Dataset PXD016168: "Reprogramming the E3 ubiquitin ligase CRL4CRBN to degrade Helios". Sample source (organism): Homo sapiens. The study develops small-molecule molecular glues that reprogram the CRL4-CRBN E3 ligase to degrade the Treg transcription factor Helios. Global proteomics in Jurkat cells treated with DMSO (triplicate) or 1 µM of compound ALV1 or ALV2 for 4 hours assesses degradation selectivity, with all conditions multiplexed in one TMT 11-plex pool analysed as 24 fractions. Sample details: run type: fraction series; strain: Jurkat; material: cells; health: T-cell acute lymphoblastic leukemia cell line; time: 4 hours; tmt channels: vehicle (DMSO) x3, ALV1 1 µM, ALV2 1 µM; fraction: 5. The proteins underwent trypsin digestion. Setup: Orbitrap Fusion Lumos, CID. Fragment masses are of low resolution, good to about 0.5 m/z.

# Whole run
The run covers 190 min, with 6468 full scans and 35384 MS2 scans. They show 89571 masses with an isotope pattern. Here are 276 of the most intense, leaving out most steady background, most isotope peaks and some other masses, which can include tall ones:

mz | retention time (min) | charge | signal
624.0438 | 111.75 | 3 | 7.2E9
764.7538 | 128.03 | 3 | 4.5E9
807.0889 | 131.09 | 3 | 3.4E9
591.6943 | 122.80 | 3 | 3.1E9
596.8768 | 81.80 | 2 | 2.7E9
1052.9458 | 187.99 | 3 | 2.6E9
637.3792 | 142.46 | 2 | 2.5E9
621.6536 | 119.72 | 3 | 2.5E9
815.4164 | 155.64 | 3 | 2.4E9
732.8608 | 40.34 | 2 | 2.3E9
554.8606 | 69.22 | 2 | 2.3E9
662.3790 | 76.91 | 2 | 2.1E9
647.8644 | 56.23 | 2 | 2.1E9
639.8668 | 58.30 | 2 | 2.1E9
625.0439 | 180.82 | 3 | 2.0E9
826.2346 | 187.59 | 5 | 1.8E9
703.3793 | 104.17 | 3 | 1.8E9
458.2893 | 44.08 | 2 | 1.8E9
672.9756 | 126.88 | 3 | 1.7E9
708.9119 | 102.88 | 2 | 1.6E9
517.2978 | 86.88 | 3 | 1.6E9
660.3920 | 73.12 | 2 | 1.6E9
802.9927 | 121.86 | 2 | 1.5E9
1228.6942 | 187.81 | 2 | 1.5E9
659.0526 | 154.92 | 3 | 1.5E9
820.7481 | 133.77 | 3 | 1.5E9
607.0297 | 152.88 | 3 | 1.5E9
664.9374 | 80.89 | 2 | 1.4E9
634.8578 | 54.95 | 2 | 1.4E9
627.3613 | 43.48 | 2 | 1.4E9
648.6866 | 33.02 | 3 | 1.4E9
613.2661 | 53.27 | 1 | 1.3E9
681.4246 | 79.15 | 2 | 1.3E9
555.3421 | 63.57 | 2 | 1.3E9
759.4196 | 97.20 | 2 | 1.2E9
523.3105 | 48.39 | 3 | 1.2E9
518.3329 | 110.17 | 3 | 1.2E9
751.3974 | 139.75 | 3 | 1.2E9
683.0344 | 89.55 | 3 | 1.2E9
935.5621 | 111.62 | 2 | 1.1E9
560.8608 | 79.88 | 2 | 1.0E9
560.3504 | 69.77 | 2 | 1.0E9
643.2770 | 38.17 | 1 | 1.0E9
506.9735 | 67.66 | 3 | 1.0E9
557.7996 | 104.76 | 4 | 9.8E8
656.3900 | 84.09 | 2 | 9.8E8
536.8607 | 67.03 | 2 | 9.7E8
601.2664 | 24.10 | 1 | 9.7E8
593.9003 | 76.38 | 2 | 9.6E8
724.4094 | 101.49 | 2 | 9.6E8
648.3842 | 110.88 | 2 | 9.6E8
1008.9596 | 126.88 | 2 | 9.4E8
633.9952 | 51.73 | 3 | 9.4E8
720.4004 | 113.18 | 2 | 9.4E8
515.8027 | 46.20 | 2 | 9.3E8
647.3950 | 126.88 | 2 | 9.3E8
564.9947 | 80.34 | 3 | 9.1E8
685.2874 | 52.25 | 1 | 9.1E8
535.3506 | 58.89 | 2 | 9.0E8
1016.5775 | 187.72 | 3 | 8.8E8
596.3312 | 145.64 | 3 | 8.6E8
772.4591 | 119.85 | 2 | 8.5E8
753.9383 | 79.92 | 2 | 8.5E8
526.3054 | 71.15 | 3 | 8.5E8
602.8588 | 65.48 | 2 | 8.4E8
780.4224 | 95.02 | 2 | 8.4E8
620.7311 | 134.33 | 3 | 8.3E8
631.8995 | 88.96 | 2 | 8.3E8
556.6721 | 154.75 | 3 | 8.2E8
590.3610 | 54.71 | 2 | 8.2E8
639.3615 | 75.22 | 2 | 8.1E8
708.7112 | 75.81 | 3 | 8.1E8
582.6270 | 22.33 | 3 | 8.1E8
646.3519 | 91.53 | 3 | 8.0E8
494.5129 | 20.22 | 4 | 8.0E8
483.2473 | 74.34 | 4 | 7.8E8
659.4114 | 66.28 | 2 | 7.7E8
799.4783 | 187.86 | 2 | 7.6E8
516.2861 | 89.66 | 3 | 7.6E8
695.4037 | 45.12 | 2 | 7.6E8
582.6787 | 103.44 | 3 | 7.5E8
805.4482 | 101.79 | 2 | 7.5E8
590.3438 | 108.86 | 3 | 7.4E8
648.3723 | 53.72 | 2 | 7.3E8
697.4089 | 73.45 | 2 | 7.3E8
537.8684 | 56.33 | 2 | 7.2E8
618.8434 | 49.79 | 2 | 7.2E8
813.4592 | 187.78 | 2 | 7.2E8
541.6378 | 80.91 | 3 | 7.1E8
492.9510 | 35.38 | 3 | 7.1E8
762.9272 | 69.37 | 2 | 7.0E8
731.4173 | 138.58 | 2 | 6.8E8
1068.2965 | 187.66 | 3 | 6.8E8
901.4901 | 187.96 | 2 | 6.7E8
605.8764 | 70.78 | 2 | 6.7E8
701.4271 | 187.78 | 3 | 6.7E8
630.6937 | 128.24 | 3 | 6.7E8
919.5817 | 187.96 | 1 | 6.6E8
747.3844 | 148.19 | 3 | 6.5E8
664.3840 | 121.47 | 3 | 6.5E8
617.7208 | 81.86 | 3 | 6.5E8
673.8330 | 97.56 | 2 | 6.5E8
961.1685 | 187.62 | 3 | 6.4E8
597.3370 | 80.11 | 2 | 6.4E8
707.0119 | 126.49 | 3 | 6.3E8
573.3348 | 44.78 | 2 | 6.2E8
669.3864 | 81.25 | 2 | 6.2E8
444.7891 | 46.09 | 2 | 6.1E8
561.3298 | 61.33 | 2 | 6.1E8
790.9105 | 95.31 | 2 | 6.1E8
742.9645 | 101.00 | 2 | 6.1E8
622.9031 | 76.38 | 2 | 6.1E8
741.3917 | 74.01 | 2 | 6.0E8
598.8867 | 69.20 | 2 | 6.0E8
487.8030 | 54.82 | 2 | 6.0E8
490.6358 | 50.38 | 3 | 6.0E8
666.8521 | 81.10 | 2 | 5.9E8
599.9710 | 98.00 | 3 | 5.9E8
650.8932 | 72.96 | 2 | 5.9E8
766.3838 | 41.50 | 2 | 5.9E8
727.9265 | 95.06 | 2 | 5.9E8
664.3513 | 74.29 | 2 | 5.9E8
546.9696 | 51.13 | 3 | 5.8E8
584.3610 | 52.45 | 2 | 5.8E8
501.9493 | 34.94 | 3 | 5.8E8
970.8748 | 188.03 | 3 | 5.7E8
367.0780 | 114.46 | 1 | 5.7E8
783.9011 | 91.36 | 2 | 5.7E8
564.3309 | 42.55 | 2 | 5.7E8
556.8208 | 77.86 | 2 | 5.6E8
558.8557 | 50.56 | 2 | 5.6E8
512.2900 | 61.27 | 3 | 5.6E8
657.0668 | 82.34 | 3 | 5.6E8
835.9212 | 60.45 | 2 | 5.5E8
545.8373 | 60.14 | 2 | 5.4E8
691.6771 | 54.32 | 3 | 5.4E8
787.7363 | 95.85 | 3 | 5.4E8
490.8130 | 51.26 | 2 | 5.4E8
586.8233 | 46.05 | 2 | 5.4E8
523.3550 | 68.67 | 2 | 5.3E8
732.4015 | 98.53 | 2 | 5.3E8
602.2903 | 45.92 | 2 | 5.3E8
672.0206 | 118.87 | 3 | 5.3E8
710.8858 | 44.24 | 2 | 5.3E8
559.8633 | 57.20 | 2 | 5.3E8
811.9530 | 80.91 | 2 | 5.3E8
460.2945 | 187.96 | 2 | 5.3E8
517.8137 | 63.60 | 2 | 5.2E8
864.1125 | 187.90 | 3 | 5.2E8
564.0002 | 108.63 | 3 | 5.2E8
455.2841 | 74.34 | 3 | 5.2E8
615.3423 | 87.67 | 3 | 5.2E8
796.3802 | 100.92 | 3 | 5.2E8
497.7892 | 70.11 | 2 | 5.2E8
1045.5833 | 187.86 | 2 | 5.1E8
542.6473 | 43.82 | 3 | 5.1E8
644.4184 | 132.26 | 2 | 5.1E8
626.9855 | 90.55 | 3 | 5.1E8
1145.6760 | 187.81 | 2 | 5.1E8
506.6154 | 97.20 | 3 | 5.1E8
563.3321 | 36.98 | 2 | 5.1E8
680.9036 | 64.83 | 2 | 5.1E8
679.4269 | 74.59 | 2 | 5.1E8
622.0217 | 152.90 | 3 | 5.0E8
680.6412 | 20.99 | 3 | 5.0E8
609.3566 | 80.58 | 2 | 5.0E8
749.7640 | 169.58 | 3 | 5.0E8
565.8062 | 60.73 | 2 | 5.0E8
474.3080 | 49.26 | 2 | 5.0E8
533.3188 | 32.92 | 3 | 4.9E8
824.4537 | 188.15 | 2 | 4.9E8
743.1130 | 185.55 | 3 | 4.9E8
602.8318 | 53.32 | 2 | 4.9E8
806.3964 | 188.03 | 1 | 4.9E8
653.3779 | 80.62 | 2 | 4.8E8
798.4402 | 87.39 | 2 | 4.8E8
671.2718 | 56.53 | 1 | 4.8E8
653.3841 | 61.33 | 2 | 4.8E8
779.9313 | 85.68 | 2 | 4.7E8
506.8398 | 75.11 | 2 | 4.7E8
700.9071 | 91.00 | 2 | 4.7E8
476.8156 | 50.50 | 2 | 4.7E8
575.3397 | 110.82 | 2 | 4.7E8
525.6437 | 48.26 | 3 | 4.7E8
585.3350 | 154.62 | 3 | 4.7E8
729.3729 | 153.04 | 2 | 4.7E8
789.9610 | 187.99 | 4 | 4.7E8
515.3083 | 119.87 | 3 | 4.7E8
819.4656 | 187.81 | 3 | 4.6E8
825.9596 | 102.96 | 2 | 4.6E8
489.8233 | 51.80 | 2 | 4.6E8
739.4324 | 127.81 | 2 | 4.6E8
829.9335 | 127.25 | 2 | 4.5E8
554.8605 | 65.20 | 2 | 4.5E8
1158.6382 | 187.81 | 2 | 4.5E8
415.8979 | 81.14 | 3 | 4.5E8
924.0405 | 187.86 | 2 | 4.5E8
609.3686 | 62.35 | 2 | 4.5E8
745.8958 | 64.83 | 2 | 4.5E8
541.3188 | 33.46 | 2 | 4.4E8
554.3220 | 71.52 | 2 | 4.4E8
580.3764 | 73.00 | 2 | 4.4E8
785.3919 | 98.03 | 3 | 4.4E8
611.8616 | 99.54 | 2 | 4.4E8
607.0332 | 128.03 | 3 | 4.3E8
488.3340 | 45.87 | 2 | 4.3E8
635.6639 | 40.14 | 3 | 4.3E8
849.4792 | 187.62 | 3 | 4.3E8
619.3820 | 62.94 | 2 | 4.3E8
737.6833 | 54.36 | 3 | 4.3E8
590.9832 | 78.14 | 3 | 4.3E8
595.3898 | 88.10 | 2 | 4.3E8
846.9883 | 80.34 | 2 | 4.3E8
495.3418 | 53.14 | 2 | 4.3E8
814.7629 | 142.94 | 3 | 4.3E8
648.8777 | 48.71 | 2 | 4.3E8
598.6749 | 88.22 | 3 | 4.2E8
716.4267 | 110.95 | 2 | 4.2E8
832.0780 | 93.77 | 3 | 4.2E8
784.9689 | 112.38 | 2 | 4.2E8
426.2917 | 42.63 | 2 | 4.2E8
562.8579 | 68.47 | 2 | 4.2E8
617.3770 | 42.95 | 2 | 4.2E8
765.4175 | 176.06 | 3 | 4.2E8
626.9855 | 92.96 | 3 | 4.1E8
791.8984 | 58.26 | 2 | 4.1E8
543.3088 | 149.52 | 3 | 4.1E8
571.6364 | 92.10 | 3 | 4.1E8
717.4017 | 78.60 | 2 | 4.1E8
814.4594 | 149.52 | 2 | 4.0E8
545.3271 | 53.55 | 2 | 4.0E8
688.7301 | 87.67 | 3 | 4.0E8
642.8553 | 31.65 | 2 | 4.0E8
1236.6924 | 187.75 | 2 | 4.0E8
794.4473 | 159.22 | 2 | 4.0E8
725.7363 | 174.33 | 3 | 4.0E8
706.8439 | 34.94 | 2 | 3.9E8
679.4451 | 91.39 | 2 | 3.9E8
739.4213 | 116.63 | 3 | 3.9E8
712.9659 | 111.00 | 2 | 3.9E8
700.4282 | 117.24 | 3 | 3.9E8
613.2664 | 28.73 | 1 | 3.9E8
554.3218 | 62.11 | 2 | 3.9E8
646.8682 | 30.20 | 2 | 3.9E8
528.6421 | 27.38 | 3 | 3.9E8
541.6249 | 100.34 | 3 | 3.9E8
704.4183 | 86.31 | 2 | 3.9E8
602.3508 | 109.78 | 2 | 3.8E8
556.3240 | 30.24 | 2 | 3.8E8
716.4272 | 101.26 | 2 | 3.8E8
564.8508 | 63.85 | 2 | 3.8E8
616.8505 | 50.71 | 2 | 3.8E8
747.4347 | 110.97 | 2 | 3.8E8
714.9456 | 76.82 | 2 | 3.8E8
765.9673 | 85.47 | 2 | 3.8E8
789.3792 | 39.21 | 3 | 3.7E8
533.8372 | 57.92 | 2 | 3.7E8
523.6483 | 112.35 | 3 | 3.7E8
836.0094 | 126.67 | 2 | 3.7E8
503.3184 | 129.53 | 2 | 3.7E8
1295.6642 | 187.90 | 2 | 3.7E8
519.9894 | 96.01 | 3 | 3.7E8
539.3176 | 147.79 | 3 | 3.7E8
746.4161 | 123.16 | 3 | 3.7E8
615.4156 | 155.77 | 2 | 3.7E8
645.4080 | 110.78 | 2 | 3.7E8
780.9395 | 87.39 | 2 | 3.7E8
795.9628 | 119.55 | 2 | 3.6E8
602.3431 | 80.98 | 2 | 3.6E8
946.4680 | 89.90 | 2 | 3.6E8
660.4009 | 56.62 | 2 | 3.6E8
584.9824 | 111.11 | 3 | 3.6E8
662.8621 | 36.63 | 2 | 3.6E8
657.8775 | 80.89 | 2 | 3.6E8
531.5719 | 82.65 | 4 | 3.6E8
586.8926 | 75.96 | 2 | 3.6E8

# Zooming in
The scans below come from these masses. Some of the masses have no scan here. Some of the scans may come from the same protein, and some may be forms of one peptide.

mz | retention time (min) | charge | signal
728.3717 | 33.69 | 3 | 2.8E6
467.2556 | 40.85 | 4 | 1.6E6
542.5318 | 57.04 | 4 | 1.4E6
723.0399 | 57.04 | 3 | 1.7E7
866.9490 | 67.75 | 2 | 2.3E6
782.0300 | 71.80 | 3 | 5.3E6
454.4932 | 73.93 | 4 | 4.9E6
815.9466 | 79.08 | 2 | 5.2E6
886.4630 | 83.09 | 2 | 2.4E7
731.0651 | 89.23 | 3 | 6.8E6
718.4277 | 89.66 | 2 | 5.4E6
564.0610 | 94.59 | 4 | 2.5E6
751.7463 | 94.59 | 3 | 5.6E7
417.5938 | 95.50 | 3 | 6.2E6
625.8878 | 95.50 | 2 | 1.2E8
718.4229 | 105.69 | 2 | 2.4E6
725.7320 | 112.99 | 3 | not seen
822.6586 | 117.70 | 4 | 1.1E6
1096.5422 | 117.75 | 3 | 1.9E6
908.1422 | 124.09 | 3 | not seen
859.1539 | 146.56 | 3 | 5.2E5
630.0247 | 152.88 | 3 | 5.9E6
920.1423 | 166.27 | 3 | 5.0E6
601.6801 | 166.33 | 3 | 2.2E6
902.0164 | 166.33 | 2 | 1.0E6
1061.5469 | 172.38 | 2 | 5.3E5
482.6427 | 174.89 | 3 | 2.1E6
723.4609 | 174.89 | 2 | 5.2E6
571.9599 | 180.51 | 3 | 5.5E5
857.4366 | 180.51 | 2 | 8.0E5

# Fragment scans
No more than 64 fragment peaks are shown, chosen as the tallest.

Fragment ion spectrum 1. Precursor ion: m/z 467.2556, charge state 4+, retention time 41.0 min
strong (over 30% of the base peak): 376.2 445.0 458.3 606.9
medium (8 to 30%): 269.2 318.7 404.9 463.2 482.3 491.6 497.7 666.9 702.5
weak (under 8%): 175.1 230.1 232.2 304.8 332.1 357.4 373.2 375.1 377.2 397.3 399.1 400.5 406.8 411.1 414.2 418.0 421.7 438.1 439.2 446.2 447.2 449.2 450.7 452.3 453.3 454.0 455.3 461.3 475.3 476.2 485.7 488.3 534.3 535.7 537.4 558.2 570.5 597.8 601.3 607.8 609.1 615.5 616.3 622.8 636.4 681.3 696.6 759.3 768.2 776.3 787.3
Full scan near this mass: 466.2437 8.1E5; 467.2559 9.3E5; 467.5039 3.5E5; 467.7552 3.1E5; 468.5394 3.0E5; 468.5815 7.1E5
Sequence: no peptide assigned

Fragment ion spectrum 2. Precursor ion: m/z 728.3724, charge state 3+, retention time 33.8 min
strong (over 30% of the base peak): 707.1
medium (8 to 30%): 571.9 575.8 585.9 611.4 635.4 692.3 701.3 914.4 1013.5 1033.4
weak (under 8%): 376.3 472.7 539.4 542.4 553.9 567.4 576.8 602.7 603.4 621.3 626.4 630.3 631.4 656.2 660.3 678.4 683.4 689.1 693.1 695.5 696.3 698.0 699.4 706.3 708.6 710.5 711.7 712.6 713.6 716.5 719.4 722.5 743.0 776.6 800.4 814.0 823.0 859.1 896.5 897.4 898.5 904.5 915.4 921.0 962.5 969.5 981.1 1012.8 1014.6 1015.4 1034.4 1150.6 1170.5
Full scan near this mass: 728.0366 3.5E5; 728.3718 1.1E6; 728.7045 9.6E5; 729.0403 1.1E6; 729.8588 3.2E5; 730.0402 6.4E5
Sequence: [TMT6plex]-IAQM[Oxidation]GSEAHVNTC[Carbamidomethyl]YK[TMT6plex] (0.99)
Source protein: MOB kinase activator 3A (MOB3A, Q96BX8)
Assignments: y1 at 376.3, y2 at 539.4, y7++ at 575.8, b9++ at 585.9, y8++ at 611.4, b10++ at 635.4, b11-H2O++ at 683.4, b11++ at 692.3, y3 at 699.4, y10-H2O++ at 710.5, y10++ at 719.4, y4 at 800.4, b13++ at 823.0, b14++ at 904.5, y5 at 914.4, y5 M+1 at 915.4, y14++ at 921.0, b7 at 962.5, y6 at 1013.5, y6 M+1 at 1014.6, b8 at 1033.4, b8 M+1 at 1034.4, y7 at 1150.6, b9 at 1170.5

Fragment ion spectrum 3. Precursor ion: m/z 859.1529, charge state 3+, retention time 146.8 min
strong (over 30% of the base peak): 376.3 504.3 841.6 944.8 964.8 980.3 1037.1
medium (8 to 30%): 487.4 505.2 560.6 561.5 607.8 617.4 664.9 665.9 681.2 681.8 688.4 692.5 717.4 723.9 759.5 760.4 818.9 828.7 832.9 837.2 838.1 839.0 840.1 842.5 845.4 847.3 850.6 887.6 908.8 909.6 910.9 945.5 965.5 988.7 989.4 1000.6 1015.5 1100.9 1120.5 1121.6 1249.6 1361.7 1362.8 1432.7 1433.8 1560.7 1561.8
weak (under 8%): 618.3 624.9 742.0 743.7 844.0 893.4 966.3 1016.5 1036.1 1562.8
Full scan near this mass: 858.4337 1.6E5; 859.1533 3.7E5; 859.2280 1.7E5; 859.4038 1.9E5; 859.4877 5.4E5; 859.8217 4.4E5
Sequence: [TMT6plex]-MQQLYQVQLAQQQAALQK[TMT6plex] (0.99)
Source protein: Golgi resident protein GCP60 (ACBD3, Q9H3P7)
Assignments: y1 at 376.3, y2 at 504.3, y2 M+1 at 505.2, y9++ at 607.8, y3 at 617.4, y3 M+1 at 618.3, b8++ at 624.9, y4 at 688.4, b10++ at 717.4, y5 at 759.5, y13++ at 841.6, y6 at 887.6, b5 at 893.4, b14++ at 944.8, y15++ or b15++ at 980.3, y7 at 1015.5, y7 M+1 at 1016.5, b16++ at 1037.1, b17++ at 1100.9, b7 at 1120.5, b7 M+1 at 1121.6, b9 at 1361.7, b10 at 1432.7

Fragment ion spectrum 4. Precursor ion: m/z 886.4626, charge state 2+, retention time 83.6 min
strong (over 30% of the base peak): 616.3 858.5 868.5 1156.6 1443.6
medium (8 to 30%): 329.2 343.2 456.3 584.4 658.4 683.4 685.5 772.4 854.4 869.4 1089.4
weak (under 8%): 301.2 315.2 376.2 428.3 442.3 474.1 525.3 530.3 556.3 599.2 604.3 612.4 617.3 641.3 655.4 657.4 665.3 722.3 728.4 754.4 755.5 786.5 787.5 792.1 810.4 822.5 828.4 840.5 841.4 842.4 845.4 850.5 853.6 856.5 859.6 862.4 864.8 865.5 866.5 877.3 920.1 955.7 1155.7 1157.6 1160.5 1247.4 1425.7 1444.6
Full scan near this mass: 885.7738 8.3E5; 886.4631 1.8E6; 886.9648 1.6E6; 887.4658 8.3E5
Sequence: [TMT6plex]-VPVSAPSSSDPWTGR (0.90)
Source protein: E3 ubiquitin-protein ligase CBL (CBL, P22681)
Assignments: a1 at 301.2, y3-H2O at 315.2, b1 at 329.2, b3 at 525.3, a4 at 584.4, y5-NH3 at 599.2, b4 at 612.4, y5 at 616.3, y5 M+1 at 617.3, b5-H2O at 665.3, b5 at 683.4, y14++ at 722.3, precursor-H2O++ at 877.3, y10 at 1089.4, b10 at 1156.6, b10 M+1 at 1157.6, y11 at 1160.5, y12 at 1247.4, y14-H2O at 1425.7, y14 at 1443.6, y14 M+1 at 1444.6

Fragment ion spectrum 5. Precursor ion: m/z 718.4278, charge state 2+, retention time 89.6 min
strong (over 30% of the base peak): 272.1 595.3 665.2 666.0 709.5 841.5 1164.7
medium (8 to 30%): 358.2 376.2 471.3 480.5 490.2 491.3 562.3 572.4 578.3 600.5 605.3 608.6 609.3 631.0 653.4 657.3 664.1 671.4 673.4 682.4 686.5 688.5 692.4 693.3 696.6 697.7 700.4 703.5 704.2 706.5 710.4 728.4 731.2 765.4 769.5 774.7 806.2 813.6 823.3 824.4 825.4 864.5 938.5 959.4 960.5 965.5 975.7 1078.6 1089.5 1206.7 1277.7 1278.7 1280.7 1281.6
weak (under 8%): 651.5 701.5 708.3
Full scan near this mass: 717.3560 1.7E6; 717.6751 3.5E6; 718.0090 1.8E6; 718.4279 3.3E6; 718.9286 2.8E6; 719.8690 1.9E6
Sequence: [TMT6plex]-QLTVGLPPEPR (0.99)
Source protein: Phosphorylase b kinase regulatory subunit alpha, liver isoform (PHKA2, P46019)
Assignments: y2 at 272.1, b1 at 358.2, b2 at 471.3, b3 at 572.4, y5-NH3 at 578.3, y5 at 595.3, b4-H2O at 653.4, b4 at 671.4, a5 at 700.4, y6 at 708.3, precursor-H2O++ at 709.5, b5 at 728.4, y7 at 765.4, a6 at 813.6, b6 at 841.5, y8 at 864.5, b7 at 938.5, y9 at 965.5, y10 at 1078.6, b9 at 1164.7

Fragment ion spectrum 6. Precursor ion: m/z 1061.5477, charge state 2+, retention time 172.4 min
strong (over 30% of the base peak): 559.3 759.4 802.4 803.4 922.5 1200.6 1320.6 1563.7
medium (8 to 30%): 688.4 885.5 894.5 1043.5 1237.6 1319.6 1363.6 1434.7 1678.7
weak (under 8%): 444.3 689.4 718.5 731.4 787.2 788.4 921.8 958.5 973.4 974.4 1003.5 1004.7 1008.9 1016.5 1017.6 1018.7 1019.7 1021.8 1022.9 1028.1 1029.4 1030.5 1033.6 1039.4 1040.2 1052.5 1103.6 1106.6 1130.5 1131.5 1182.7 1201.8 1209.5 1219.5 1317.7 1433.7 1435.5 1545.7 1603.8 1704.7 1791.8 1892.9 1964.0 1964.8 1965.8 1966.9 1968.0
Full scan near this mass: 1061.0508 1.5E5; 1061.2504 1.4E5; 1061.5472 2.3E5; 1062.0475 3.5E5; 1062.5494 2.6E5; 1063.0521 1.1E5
Sequence: [TMT6plex]-TIDEAYPSMPVGITGWR (0.99)
Source protein: Translation initiation factor IF-2, mitochondrial (MTIF2, P46199)
Assignments: b2 at 444.3, b3 at 559.3, b4 at 688.4, y6 at 689.4, a5 at 731.4, b5 at 759.4, y7 at 788.4, y8 at 885.5, a6 at 894.5, b6 at 922.5, y9 at 1016.5, precursor-H2O++ at 1052.5, y10 at 1103.6, b8 at 1106.6, y11-H2O at 1182.7, y11 at 1200.6, a9 at 1209.5, b9-H2O at 1219.5, b9 at 1237.6, y12 at 1363.6, b11 at 1433.7, y13 at 1434.7, y13 M+1 at 1435.5, y14-H2O at 1545.7, y14 at 1563.7, b13 at 1603.8, y15 at 1678.7, b14 at 1704.7, y16 at 1791.8

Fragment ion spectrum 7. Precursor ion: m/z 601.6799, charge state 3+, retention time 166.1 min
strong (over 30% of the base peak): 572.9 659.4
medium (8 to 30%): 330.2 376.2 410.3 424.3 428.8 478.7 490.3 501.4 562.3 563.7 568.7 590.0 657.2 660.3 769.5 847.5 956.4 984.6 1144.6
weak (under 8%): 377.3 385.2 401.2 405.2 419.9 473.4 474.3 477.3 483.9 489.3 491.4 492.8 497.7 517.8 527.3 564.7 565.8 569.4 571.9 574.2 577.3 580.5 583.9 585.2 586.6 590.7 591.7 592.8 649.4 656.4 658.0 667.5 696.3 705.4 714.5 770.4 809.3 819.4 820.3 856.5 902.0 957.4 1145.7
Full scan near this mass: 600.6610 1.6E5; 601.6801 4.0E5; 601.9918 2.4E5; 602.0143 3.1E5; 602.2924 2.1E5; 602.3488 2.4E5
Sequence: [TMT6plex]-AELLLSQC[Carbamidomethyl]PWK[TMT6plex] (0.99)
Source protein: Pre-mRNA-processing factor 40 homolog B (PRPF40B, Q6NWY9)
Assignments: y3++ at 330.2, y1 at 376.2, y1 M+1 at 377.3, b5++ at 385.2, y4++ at 410.3, b6++ at 428.8, y5++ at 474.3, b7++ at 492.8, y6++ at 517.8, y2 at 562.3, b8++ at 572.9, y7++ at 574.2, b4 at 656.4, y3 at 659.4, y3 M+1 at 660.3, b10-H2O++ at 705.4, b10++ at 714.5, b5 at 769.5, b5 M+1 at 770.4, y4 at 819.4, y4 M+1 at 820.3, b6 at 856.5, b7 at 984.6, b8 at 1144.6, b8 M+1 at 1145.7

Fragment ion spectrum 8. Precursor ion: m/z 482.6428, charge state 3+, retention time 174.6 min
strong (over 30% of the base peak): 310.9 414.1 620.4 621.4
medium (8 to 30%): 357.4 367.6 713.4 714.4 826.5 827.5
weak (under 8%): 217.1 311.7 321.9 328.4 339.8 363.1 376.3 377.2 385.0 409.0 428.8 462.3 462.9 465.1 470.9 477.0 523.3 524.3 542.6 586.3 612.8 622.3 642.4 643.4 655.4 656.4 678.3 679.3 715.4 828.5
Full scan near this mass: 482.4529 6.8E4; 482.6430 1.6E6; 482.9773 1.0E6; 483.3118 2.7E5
Sequence: [TMT6plex]-AEVLALPFK[TMT6plex] (0.99)
Source protein: Integrator complex subunit 9 (INTS9, Q9NV88)
Assignments: y3++ at 310.9, b5++ at 357.4, y4++ at 367.6, y1 at 376.3, y1 M+1 at 377.2, b6++ at 414.1, b7++ at 462.3, y2 at 523.3, y3 at 620.4, b4 at 642.4, b5 at 713.4, b6 at 826.5

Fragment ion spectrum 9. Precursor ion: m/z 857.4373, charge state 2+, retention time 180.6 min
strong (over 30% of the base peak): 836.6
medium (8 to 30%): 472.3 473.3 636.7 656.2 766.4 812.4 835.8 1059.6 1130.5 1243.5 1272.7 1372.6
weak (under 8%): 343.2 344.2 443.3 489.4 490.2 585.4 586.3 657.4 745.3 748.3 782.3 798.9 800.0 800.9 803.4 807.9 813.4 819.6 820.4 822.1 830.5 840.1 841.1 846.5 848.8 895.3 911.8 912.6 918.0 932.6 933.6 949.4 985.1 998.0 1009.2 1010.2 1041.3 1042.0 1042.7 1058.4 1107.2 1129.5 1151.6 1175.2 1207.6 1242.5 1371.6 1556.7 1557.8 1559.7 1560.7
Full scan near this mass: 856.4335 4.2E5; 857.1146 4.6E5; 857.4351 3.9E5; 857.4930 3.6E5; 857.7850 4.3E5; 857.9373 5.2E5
Sequence: [TMT6plex]-IELAYLC[Carbamidomethyl]TC[Carbamidomethyl]WR (0.90)
Source protein: Phosphorylase b kinase regulatory subunit alpha, liver isoform (PHKA2, P46019)
Assignments: b2 at 472.3, b3 at 585.4, b4 at 656.2, b4 M+1 at 657.4, y5 at 782.3, b5 at 819.6, y6 at 895.3, b6 at 932.6, y7-NH3 at 1041.3, y7 at 1058.4, y8 at 1129.5, y9 at 1242.5, y10 at 1371.6

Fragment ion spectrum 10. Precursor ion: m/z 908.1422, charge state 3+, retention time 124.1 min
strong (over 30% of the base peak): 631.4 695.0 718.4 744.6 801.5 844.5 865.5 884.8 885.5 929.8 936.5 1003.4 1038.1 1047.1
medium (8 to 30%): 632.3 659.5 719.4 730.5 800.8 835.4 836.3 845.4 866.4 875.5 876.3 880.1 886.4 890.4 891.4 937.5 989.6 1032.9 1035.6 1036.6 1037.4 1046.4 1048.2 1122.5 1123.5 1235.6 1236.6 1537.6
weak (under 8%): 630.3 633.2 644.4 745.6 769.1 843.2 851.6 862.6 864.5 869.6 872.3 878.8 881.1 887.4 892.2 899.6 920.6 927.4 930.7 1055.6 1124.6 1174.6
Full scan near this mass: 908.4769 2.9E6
Sequence: [TMT6plex]-C[Carbamidomethyl]TSSLEGHSEAVISVAFSPTGK[TMT6plex] (0.90)
Source protein: Notchless protein homolog 1 (NLE1, Q9NVX2)
Assignments: y4 at 631.4, y4 M+1 at 632.3, b10++ or y11-NH3++ at 659.5, b11++ at 695.0, y5 at 718.4, y5 M+1 at 719.4, b12++ at 744.6, b13++ at 800.8, b14-H2O++ at 835.4, b14++ at 844.5, y6 at 865.5, y6 M+1 at 866.4, y15++ at 880.1, y16-H2O++ at 899.6, b16-H2O++ at 920.6, b16++ at 929.8, y7 at 936.5, y7 M+1 at 937.5, b17++ at 1003.4, y8 at 1035.6, b18++ at 1046.4, y9 at 1122.5, y9 M+1 at 1123.5, y10 at 1235.6, y10 M+1 at 1236.6

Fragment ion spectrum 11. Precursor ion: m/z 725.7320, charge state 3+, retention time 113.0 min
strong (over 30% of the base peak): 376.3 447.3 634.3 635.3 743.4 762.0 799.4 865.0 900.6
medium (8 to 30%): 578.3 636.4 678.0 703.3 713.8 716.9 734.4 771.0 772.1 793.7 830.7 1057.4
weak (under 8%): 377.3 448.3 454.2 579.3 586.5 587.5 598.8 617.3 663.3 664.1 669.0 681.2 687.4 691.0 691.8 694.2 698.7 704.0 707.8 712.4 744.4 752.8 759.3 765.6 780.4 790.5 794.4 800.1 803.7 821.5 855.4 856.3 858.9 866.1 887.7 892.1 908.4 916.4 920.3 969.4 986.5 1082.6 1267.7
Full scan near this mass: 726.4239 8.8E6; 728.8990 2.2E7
Sequence: [TMT6plex]-TNQGIPELNASSVGMAK[TMT6plex] (0.99)
Source protein: Phosphorylase b kinase regulatory subunit alpha, liver isoform (PHKA2, P46019)
Assignments: y1 at 376.3, y1 M+1 at 377.3, y2 at 447.3, y2 M+1 at 448.3, y3 at 578.3, y3 M+1 at 579.3, b9++ at 598.8, y4-H2O at 617.3, b10++ at 634.3, y4 at 635.3, y4 M+1 at 636.4, b11++ at 678.0, b12-H2O++ at 712.4, y12++ at 716.9, y5 at 734.4, b5 at 743.4, b5 M+1 at 744.4, b13-H2O++ at 762.0, b13++ at 771.0, b14++ at 799.4, y6 at 821.5, b15++ at 865.0, b16++ at 900.6, y7 at 908.4, b7 at 969.4, b8 at 1082.6, b10 at 1267.7

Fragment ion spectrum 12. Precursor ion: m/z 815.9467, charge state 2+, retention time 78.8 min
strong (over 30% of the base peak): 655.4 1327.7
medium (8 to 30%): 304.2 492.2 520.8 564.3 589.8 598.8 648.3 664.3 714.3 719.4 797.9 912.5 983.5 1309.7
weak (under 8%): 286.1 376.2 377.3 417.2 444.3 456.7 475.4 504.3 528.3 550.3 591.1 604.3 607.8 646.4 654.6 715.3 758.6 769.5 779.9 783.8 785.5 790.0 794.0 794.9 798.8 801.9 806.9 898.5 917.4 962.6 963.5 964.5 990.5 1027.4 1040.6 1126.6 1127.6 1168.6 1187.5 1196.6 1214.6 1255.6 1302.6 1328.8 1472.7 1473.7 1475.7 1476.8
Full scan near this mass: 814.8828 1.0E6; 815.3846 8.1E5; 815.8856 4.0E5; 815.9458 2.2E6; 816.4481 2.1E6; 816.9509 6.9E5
Sequence: [TMT6plex]-QQEVVVAGSSLPTS (0.99)
Source protein: Golgi resident protein GCP60 (ACBD3, Q9H3P7)
Assignments: y3-H2O at 286.1, y3 at 304.2, y4 at 417.2, y5 at 504.3, y6 at 591.1, y7 at 648.3, b4 at 714.3, b4 M+1 at 715.3, y8 at 719.4, a5 at 785.5, precursor-H2O++ at 806.9, b6 at 912.5, y10 at 917.4, b7 at 983.5, b8 at 1040.6, b10-H2O at 1196.6, b10 at 1214.6, y13-H2O at 1255.6, b11-H2O at 1309.7, b11 at 1327.7, b11 M+1 at 1328.8

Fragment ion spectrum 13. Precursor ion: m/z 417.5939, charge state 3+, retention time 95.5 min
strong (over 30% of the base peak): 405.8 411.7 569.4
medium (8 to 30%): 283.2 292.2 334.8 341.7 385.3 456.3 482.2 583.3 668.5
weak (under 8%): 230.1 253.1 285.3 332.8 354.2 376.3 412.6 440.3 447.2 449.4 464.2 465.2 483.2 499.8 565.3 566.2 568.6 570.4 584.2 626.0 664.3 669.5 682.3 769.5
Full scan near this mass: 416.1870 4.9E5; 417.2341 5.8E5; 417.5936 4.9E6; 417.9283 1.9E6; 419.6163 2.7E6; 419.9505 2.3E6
Sequence: [TMT6plex]-ILIVTQTPH (0.99)
Source protein: La-related protein 1 (LARP1, Q6PKG0)
Assignments: y5-H2O++ at 283.2, y5++ at 292.2, y6-H2O++ at 332.8, b4++ at 334.8, y6++ at 341.7, y3 at 354.2, b5-H2O++ at 376.3, b5++ at 385.3, precursor-H2O+++ at 411.7, b6++ at 449.4, b2 at 456.3, y4-H2O at 464.2, y4 at 482.2, y4 M+1 at 483.2, b7++ at 499.8, y5-H2O at 565.3, y5-H2O M+1 at 566.2, b3 at 569.4, b3 M+1 at 570.4, y5 at 583.3, y5 M+1 at 584.2, b4 at 668.5, b4 M+1 at 669.5, y6 at 682.3

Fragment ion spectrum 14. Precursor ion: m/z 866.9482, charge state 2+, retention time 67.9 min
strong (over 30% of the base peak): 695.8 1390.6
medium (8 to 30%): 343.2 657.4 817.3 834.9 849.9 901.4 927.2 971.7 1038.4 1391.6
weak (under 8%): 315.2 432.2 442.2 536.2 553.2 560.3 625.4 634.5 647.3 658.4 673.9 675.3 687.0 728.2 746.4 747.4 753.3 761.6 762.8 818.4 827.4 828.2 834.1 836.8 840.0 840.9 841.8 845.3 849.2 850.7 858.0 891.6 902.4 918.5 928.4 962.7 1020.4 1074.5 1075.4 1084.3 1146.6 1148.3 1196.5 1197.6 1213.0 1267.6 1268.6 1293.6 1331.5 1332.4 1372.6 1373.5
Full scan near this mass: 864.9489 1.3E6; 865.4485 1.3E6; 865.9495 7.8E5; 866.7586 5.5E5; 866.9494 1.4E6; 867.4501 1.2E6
Sequence: [TMT6plex]-IPPGTPIYEC[Carbamidomethyl]NSR (0.99)
Source protein: Histone-lysine N-methyltransferase SUV39H2 (SUV39H2, Q9H5I1)
Assignments: a1 at 315.2, b1 at 343.2, y4 at 536.2, y12++ at 695.8, precursor-H2O++ at 858.0, y8-H2O at 1020.4, y8 at 1038.4, y10 at 1196.5, y11 at 1293.6, y12-H2O at 1372.6, y12 at 1390.6, y12 M+1 at 1391.6

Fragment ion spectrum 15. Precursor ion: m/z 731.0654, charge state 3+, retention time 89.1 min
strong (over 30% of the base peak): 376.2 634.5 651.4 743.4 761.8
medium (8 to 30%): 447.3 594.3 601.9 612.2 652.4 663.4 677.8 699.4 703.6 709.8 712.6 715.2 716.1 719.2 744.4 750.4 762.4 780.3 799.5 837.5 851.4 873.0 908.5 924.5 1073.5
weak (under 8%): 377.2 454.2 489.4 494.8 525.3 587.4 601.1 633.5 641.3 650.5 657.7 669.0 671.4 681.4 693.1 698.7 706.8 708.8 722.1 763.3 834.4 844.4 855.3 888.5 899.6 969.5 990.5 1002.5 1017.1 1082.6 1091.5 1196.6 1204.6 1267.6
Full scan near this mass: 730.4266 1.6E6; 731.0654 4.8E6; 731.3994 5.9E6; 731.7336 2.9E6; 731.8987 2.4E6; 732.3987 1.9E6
Relative to scan 11, this peptide measures about 16.00 Da heavier. The peaks in common include that scan's b7, b8, b10, b10++, b11++, b14++, y1 and y2. Shifted by that mass, divided by the ion's charge: that scan's b15++ to 873.0, b16++ to 908.5, y3 to 594.3, y4 to 651.4, y5 to 750.4.
Sequence: [TMT6plex]-TNQGIPELNASSVGM[Oxidation]AK[TMT6plex] (0.99)
Source protein: Phosphorylase b kinase regulatory subunit alpha, liver isoform (PHKA2, P46019)
Assignments: y1 at 376.2, y1 M+1 at 377.2, y2 at 447.3, y3 at 594.3, b4-H2O or y10++ at 612.2, b10++ at 634.5, y4 at 651.4, y4 M+1 at 652.4, b11++ at 677.8, b12-H2O++ at 712.6, y12-H2O++ at 716.1, b5 at 743.4, b5 M+1 at 744.4, y5 at 750.4, b13-H2O++ at 761.8, b14++ at 799.5, y6 at 837.5, b15++ at 873.0, b16++ at 908.5, y7 at 924.5, b7 at 969.5, b8 at 1082.6, y9-H2O at 1091.5, b9 at 1196.6, b10 at 1267.6

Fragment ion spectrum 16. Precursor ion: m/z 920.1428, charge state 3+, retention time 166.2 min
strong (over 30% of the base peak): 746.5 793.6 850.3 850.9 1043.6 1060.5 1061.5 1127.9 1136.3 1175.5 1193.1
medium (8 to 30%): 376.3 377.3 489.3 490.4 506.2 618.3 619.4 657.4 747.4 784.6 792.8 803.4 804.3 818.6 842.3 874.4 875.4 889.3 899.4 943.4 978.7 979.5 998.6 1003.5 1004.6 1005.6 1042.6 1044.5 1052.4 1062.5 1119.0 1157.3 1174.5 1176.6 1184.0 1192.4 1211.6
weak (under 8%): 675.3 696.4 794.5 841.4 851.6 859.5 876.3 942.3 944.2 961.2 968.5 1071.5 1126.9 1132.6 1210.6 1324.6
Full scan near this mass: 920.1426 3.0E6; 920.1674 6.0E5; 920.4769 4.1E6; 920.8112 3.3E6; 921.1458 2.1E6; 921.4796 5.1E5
Sequence: TGAFEPAEASVNPQDLQGSLQELK[TMT6plex] (0.99)
Source protein: Notchless protein homolog 1 (NLE1, Q9NVX2)
Assignments: y1 at 376.3, y1 M+1 at 377.3, y2 at 489.3, y2 M+1 at 490.4, b5 at 506.2, y3 at 618.3, y4 at 746.5, y4 M+1 at 747.4, y12++ at 792.8, b8 at 803.4, y13++ at 850.3, y5 at 859.5, b9 at 874.4, y14++ at 899.4, y15++ or b10-H2O at 943.4, b10 at 961.2, y16++ at 978.7, y7 at 1003.5, y7 M+1 at 1004.6, y17++ at 1043.6, b11 at 1060.5, b21++ at 1071.5, b12 at 1174.5

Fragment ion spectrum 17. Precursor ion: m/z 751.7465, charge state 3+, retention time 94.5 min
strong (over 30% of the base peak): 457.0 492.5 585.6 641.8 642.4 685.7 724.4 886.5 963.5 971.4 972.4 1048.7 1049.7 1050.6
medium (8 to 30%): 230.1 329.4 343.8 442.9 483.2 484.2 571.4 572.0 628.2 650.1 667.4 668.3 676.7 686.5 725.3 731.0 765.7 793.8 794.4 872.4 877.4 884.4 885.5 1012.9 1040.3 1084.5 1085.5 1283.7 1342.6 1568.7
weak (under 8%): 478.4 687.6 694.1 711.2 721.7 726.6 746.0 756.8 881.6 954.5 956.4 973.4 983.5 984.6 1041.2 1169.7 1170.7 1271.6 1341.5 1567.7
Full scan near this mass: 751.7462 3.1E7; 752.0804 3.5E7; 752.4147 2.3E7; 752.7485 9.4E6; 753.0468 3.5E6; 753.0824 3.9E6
Sequence: [TMT6plex]-VK[TMT6plex]PEAWLSC[Carbamidomethyl]GPSPGPGR (0.99)
Source protein: T-cell surface glycoprotein CD1e, membrane-associated (CD1E, P15812)
Assignments: b2++ at 343.8, y9++ at 442.9, b4++ at 457.0, y5 at 483.2, y5 M+1 at 484.2, b5++ at 492.5, b6++ at 585.6, b7++ at 641.8, y7 at 667.4, y7 M+1 at 668.3, b8++ at 685.7, y8 at 724.4, precursor-H2O+++ at 746.0, b9++ at 765.7, b10++ at 794.4, y9 at 884.4, b12++ at 886.5, y16++ or b14++ at 963.5, y10 at 971.4, b5 at 983.5, b16++ at 1040.3, y11 at 1084.5, y11 M+1 at 1085.5, b6 at 1169.7, y13 at 1341.5, y15 at 1567.7

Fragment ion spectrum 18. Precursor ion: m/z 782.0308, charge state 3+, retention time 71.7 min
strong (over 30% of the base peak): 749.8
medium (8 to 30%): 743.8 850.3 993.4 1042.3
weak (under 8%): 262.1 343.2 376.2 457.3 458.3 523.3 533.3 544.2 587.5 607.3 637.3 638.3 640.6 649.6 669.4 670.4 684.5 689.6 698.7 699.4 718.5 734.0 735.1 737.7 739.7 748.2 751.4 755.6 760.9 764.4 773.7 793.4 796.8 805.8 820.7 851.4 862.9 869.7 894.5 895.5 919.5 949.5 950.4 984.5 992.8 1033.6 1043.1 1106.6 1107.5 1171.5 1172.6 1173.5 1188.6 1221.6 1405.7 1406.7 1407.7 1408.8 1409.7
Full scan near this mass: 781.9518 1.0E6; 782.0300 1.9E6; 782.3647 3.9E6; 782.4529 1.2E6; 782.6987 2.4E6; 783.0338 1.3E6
Sequence: [TMT6plex]-HS[Phospho]SNPPLESHVGWVMDSR (0.40); else [TMT6plex]-HSS[Phospho]NPPLESHVGWVMDSR (0.30); else [TMT6plex]-HSSNPPLES[Phospho]HVGWVMDSR (0.15); else anything else (0.15)
Source protein: La-related protein 1 (LARP1, Q6PKG0)
Assignments (top candidate): b3-H3PO4 at 523.3, b4-H3PO4 at 637.3, b10-H3PO4++ at 649.6, b4 at 735.1, precursor-H3PO4+++ at 749.8, y7 at 850.3, y7 M+1 at 851.4, y8 at 949.5, y8 M+1 at 950.4, b15++ at 984.5, b16-H3PO4++ at 993.4, b7 or b16++ at 1042.3

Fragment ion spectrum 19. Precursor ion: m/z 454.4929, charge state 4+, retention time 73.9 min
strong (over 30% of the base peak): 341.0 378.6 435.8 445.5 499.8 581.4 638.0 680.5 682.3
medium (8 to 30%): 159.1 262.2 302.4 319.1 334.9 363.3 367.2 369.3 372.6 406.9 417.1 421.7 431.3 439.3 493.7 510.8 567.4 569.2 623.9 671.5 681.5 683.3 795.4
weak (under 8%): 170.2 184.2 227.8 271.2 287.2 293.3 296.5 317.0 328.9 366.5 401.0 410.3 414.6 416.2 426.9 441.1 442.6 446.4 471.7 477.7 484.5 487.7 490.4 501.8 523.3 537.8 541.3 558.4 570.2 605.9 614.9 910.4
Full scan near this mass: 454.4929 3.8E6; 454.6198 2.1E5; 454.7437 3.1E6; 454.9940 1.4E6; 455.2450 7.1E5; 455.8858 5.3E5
Sequence: [TMT6plex]-HSSLGGHDLIIHWGG (0.99)
Source protein: T-cell surface glycoprotein CD1e, membrane-associated (CD1E, P15812)
Assignments: imm. W at 159.1, b1++ at 184.2, b2++ at 227.8, b3++ at 271.2, y3 at 319.1, b8+++ at 341.0, b1 at 367.2, b9+++ at 378.6, b12+++ at 499.8, b8++ at 510.8, b3-H2O at 523.3, b3 at 541.3, b9++ at 567.4, y5 at 569.2, y5 M+1 at 570.2, y11++ at 581.4, b10++ at 623.9, y12++ at 638.0, b11-H2O++ at 671.5, b11++ at 680.5, y6 at 682.3, y6 M+1 at 683.3, y7 at 795.4, y8 at 910.4

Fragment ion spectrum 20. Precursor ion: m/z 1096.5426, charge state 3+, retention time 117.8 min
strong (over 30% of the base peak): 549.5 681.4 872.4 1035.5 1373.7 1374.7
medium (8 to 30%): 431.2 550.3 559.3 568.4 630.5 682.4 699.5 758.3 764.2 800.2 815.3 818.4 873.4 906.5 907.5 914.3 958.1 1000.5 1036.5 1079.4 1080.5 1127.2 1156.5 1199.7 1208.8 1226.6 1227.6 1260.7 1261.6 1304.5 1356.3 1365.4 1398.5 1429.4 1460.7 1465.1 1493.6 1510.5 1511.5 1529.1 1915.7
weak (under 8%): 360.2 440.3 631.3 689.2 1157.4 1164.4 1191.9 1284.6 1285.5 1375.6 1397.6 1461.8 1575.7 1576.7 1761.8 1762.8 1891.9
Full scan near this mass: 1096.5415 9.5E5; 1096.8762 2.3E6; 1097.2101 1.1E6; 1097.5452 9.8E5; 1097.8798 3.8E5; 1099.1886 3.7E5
Sequence: [TMT6plex]-PLQLPGAEGPAISDGEEGGGEPGAGGGAAGAAGAGR (0.98)
Source protein: La-related protein 1 (LARP1, Q6PKG0)
Assignments: y4 at 360.2, y5 at 431.2, b2 at 440.3, y15++ at 549.5, y7 at 559.3, b3 at 568.4, b4 at 681.4, b4 M+1 at 682.4, y19++ at 699.5, y10 at 758.3, y20++ at 764.2, y11 at 815.3, y12 at 872.4, y12 M+1 at 873.4, b7 at 906.5, b7 M+1 at 907.5, y23++ at 914.3, y24++ at 958.1, y14 at 1000.5, b8 at 1035.5, b8 M+1 at 1036.5, y15-H2O at 1079.4, y15-NH3 at 1080.5, y28++ at 1127.2, y29++ at 1191.9, b24-H2O++ at 1199.7, b24++ at 1208.8, y16 at 1226.6, b11 at 1260.7, y32++ at 1304.5, b29-H2O++ at 1356.3, b29++ at 1365.4, b12 at 1373.7, b12 M+1 at 1374.7, y19 at 1397.6, b31++ at 1429.4, b13 at 1460.7, b13 M+1 at 1461.8, b32++ at 1465.1, b33++ at 1493.6, b34++ at 1529.1, b14 at 1575.7, b14 M+1 at 1576.7, b16 at 1761.8, b16 M+1 at 1762.8

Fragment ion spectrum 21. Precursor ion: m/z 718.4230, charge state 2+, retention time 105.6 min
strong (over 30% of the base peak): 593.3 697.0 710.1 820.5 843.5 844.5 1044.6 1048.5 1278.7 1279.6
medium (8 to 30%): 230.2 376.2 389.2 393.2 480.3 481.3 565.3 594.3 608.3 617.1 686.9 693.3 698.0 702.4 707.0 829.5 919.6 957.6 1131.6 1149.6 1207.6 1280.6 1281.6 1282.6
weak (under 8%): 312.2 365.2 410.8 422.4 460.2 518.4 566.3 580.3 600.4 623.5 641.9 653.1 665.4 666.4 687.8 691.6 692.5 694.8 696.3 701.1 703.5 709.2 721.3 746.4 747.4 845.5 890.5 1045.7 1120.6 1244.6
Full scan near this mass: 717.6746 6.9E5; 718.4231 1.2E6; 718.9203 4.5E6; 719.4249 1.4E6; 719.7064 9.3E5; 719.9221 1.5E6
Sequence: [TMT6plex]-SYLPPLC[Carbamidomethyl]K[TMT6plex] (0.40); else anything else (0.60)
Source protein: Phosphorylase b kinase regulatory subunit alpha, liver isoform (PHKA2, P46019), if the peptide is right
Assignments: y1 at 376.2, y5++ at 422.4, b2 at 480.3, b2 M+1 at 481.3, y2-H2O at 518.4, a3 at 565.3, b3 at 593.3, y4 at 746.4, y5 at 843.5

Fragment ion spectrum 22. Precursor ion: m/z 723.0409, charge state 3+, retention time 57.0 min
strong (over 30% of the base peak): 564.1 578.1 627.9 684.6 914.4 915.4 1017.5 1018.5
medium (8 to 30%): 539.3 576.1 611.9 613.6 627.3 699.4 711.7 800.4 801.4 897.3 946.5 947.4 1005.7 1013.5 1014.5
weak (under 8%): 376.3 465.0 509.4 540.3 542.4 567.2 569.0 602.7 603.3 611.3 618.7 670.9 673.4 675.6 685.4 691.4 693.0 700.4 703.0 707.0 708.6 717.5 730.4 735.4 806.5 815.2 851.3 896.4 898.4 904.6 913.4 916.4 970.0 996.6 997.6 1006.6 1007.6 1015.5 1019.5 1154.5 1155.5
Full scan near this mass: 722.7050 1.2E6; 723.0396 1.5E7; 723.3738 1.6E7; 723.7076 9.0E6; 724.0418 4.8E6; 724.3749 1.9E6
Against scan 2, this peptide measures about 15.99 Da lighter. The peaks in common include that scan's y1, y2, y3, y4, y5, y6, y7++ and y8++. Moved by the same mass, divided by the ion's charge: scan 2's b7 to 946.5, b8 to 1017.5, b9 to 1154.5, b9++ to 578.1, b10++ to 627.3.
Sequence: [TMT6plex]-IAQMGSEAHVNTC[Carbamidomethyl]YK[TMT6plex] (0.99)
Source protein: MOB kinase activator 3A (MOB3A, Q96BX8)
Assignments: y1 at 376.3, y2 at 539.3, y2 M+1 at 540.3, b3 at 542.4, y7++ at 576.1, b9++ at 578.1, y8++ at 611.3, b10++ at 627.3, b4 at 673.4, b11++ at 684.6, y3 at 699.4, y3 M+1 at 700.4, b5 at 730.4, y4 at 800.4, y5-NH3 at 897.3, y5-NH3 M+1 at 898.4, y5 at 914.4, y5 M+1 at 915.4, b7 at 946.5, y6 at 1013.5, b8 at 1017.5, b9 at 1154.5

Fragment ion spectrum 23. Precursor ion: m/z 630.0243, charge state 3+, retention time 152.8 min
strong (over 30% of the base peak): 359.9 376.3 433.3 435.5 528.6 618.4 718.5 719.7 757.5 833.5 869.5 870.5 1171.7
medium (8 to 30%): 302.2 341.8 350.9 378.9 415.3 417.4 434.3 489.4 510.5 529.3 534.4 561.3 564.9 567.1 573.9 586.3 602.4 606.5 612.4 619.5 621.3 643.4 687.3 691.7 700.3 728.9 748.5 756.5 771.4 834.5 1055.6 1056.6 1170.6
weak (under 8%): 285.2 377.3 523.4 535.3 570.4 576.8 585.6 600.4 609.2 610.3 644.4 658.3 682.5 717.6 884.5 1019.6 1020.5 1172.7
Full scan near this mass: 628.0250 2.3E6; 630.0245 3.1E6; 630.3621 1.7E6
Sequence: [TMT6plex]-N[Deamidated]GQILLWDPSTGK[TMT6plex] (0.75); else [TMT6plex]-NGQ[Deamidated]ILLWDPSTGK[TMT6plex] (0.05); else anything else (0.20)
Source protein: Notchless protein homolog 1 (NLE1, Q9NVX2), if the peptide is right
Assignments (top candidate): y5++ at 359.9, y1 at 376.3, y1 M+1 at 377.3, b5++ at 378.9, y2-H2O at 415.3, y6++ at 417.4, y2 at 433.3, y2 M+1 at 434.3, b6++ at 435.5, y7++ at 510.5, b7++ at 528.6, y3 at 534.4, y3 M+1 at 535.3, y8++ at 567.1, b8-H2O++ at 576.8, y4 at 621.3, b4 at 643.4, y5-H2O at 700.3, y5 at 718.5, b11-H2O++ at 719.7, b5 at 756.5, y6 at 833.5, y6 M+1 at 834.5, b6 at 869.5, y7 at 1019.6, b7 at 1055.6, b8 at 1170.6

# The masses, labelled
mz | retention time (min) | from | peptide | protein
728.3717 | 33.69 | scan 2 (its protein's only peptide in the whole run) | [TMT6plex]-IAQM[Oxidation]GSEAHVNTC[Carbamidomethyl]YK[TMT6plex] | MOB3A (rests on one peptide)
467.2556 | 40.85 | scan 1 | unlabelled | -
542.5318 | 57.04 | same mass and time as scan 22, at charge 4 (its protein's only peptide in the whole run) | [TMT6plex]-IAQMGSEAHVNTC[Carbamidomethyl]YK[TMT6plex] | MOB3A (rests on one peptide)
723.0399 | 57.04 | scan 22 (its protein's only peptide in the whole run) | [TMT6plex]-IAQMGSEAHVNTC[Carbamidomethyl]YK[TMT6plex] | MOB3A (rests on one peptide)
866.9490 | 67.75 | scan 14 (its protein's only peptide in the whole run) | [TMT6plex]-IPPGTPIYEC[Carbamidomethyl]NSR | SUV39H2 (rests on one peptide)
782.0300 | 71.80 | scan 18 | [TMT6plex]-HS[Phospho]SNPPLESHVGWVMDSR (site uncertain) | LARP1
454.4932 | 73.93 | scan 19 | [TMT6plex]-HSSLGGHDLIIHWGG | CD1E
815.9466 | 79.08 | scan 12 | [TMT6plex]-QQEVVVAGSSLPTS | ACBD3
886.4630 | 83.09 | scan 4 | [TMT6plex]-VPVSAPSSSDPWTGR | CBL
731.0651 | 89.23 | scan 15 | [TMT6plex]-TNQGIPELNASSVGM[Oxidation]AK[TMT6plex] | PHKA2
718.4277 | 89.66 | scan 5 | [TMT6plex]-QLTVGLPPEPR | PHKA2
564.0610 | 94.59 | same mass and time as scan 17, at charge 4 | [TMT6plex]-VK[TMT6plex]PEAWLSC[Carbamidomethyl]GPSPGPGR | CD1E
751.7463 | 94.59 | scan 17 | [TMT6plex]-VK[TMT6plex]PEAWLSC[Carbamidomethyl]GPSPGPGR | CD1E
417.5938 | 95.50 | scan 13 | [TMT6plex]-ILIVTQTPH | LARP1
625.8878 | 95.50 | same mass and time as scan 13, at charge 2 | [TMT6plex]-ILIVTQTPH | LARP1
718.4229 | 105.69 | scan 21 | [TMT6plex]-SYLPPLC[Carbamidomethyl]K[TMT6plex] (only a guess) | PHKA2, if the peptide is right
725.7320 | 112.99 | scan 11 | [TMT6plex]-TNQGIPELNASSVGMAK[TMT6plex] | PHKA2
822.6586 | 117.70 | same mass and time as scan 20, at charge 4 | [TMT6plex]-PLQLPGAEGPAISDGEEGGGEPGAGGGAAGAAGAGR | LARP1
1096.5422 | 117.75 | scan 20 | [TMT6plex]-PLQLPGAEGPAISDGEEGGGEPGAGGGAAGAAGAGR | LARP1
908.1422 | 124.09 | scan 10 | [TMT6plex]-C[Carbamidomethyl]TSSLEGHSEAVISVAFSPTGK[TMT6plex] | NLE1
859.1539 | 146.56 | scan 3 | [TMT6plex]-MQQLYQVQLAQQQAALQK[TMT6plex] | ACBD3
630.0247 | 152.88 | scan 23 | [TMT6plex]-N[Deamidated]GQILLWDPSTGK[TMT6plex] (uncertain) | NLE1, if the peptide is right
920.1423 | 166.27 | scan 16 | TGAFEPAEASVNPQDLQGSLQELK[TMT6plex] | NLE1
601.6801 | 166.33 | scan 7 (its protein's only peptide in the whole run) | [TMT6plex]-AELLLSQC[Carbamidomethyl]PWK[TMT6plex] | PRPF40B (rests on one peptide)
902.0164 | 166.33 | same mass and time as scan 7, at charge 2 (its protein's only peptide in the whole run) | [TMT6plex]-AELLLSQC[Carbamidomethyl]PWK[TMT6plex] | PRPF40B (rests on one peptide)
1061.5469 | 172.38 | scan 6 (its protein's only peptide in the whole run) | [TMT6plex]-TIDEAYPSMPVGITGWR | MTIF2 (rests on one peptide)
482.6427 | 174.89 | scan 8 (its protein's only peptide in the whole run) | [TMT6plex]-AEVLALPFK[TMT6plex] | INTS9 (rests on one peptide)
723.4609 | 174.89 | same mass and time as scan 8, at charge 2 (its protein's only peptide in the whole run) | [TMT6plex]-AEVLALPFK[TMT6plex] | INTS9 (rests on one peptide)
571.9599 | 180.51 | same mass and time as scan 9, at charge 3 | [TMT6plex]-IELAYLC[Carbamidomethyl]TC[Carbamidomethyl]WR | PHKA2
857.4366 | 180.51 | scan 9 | [TMT6plex]-IELAYLC[Carbamidomethyl]TC[Carbamidomethyl]WR | PHKA2

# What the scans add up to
- Scans 3 and 12: 2 peptides of Golgi resident protein GCP60 (ACBD3, Q9H3P7). These scans cover residues 289-320 of its 528 residues.
- Scans 5, 9, 11 and 15: 3 peptides of Phosphorylase b kinase regulatory subunit alpha, liver isoform (PHKA2, P46019). These scans cover residues 190-206, 545-555 and 850-860 of its 1235 residues. Scan 21 may belong here too.
- Scans 10 and 16: 2 peptides of Notchless protein homolog 1 (NLE1, Q9NVX2). These scans cover residues 106-127 and 303-326 of its 485 residues. Scan 23 may belong here too.
- Scans 13, 18 and 20: 3 peptides of La-related protein 1 (LARP1, Q6PKG0). These scans cover residues 78-113, 643-651 and 822-839 of its 1096 residues.
- Scans 17 and 19: 2 peptides of T-cell surface glycoprotein CD1e, membrane-associated (CD1E, P15812). These scans cover residues 209-225 and 289-303 of its 388 residues.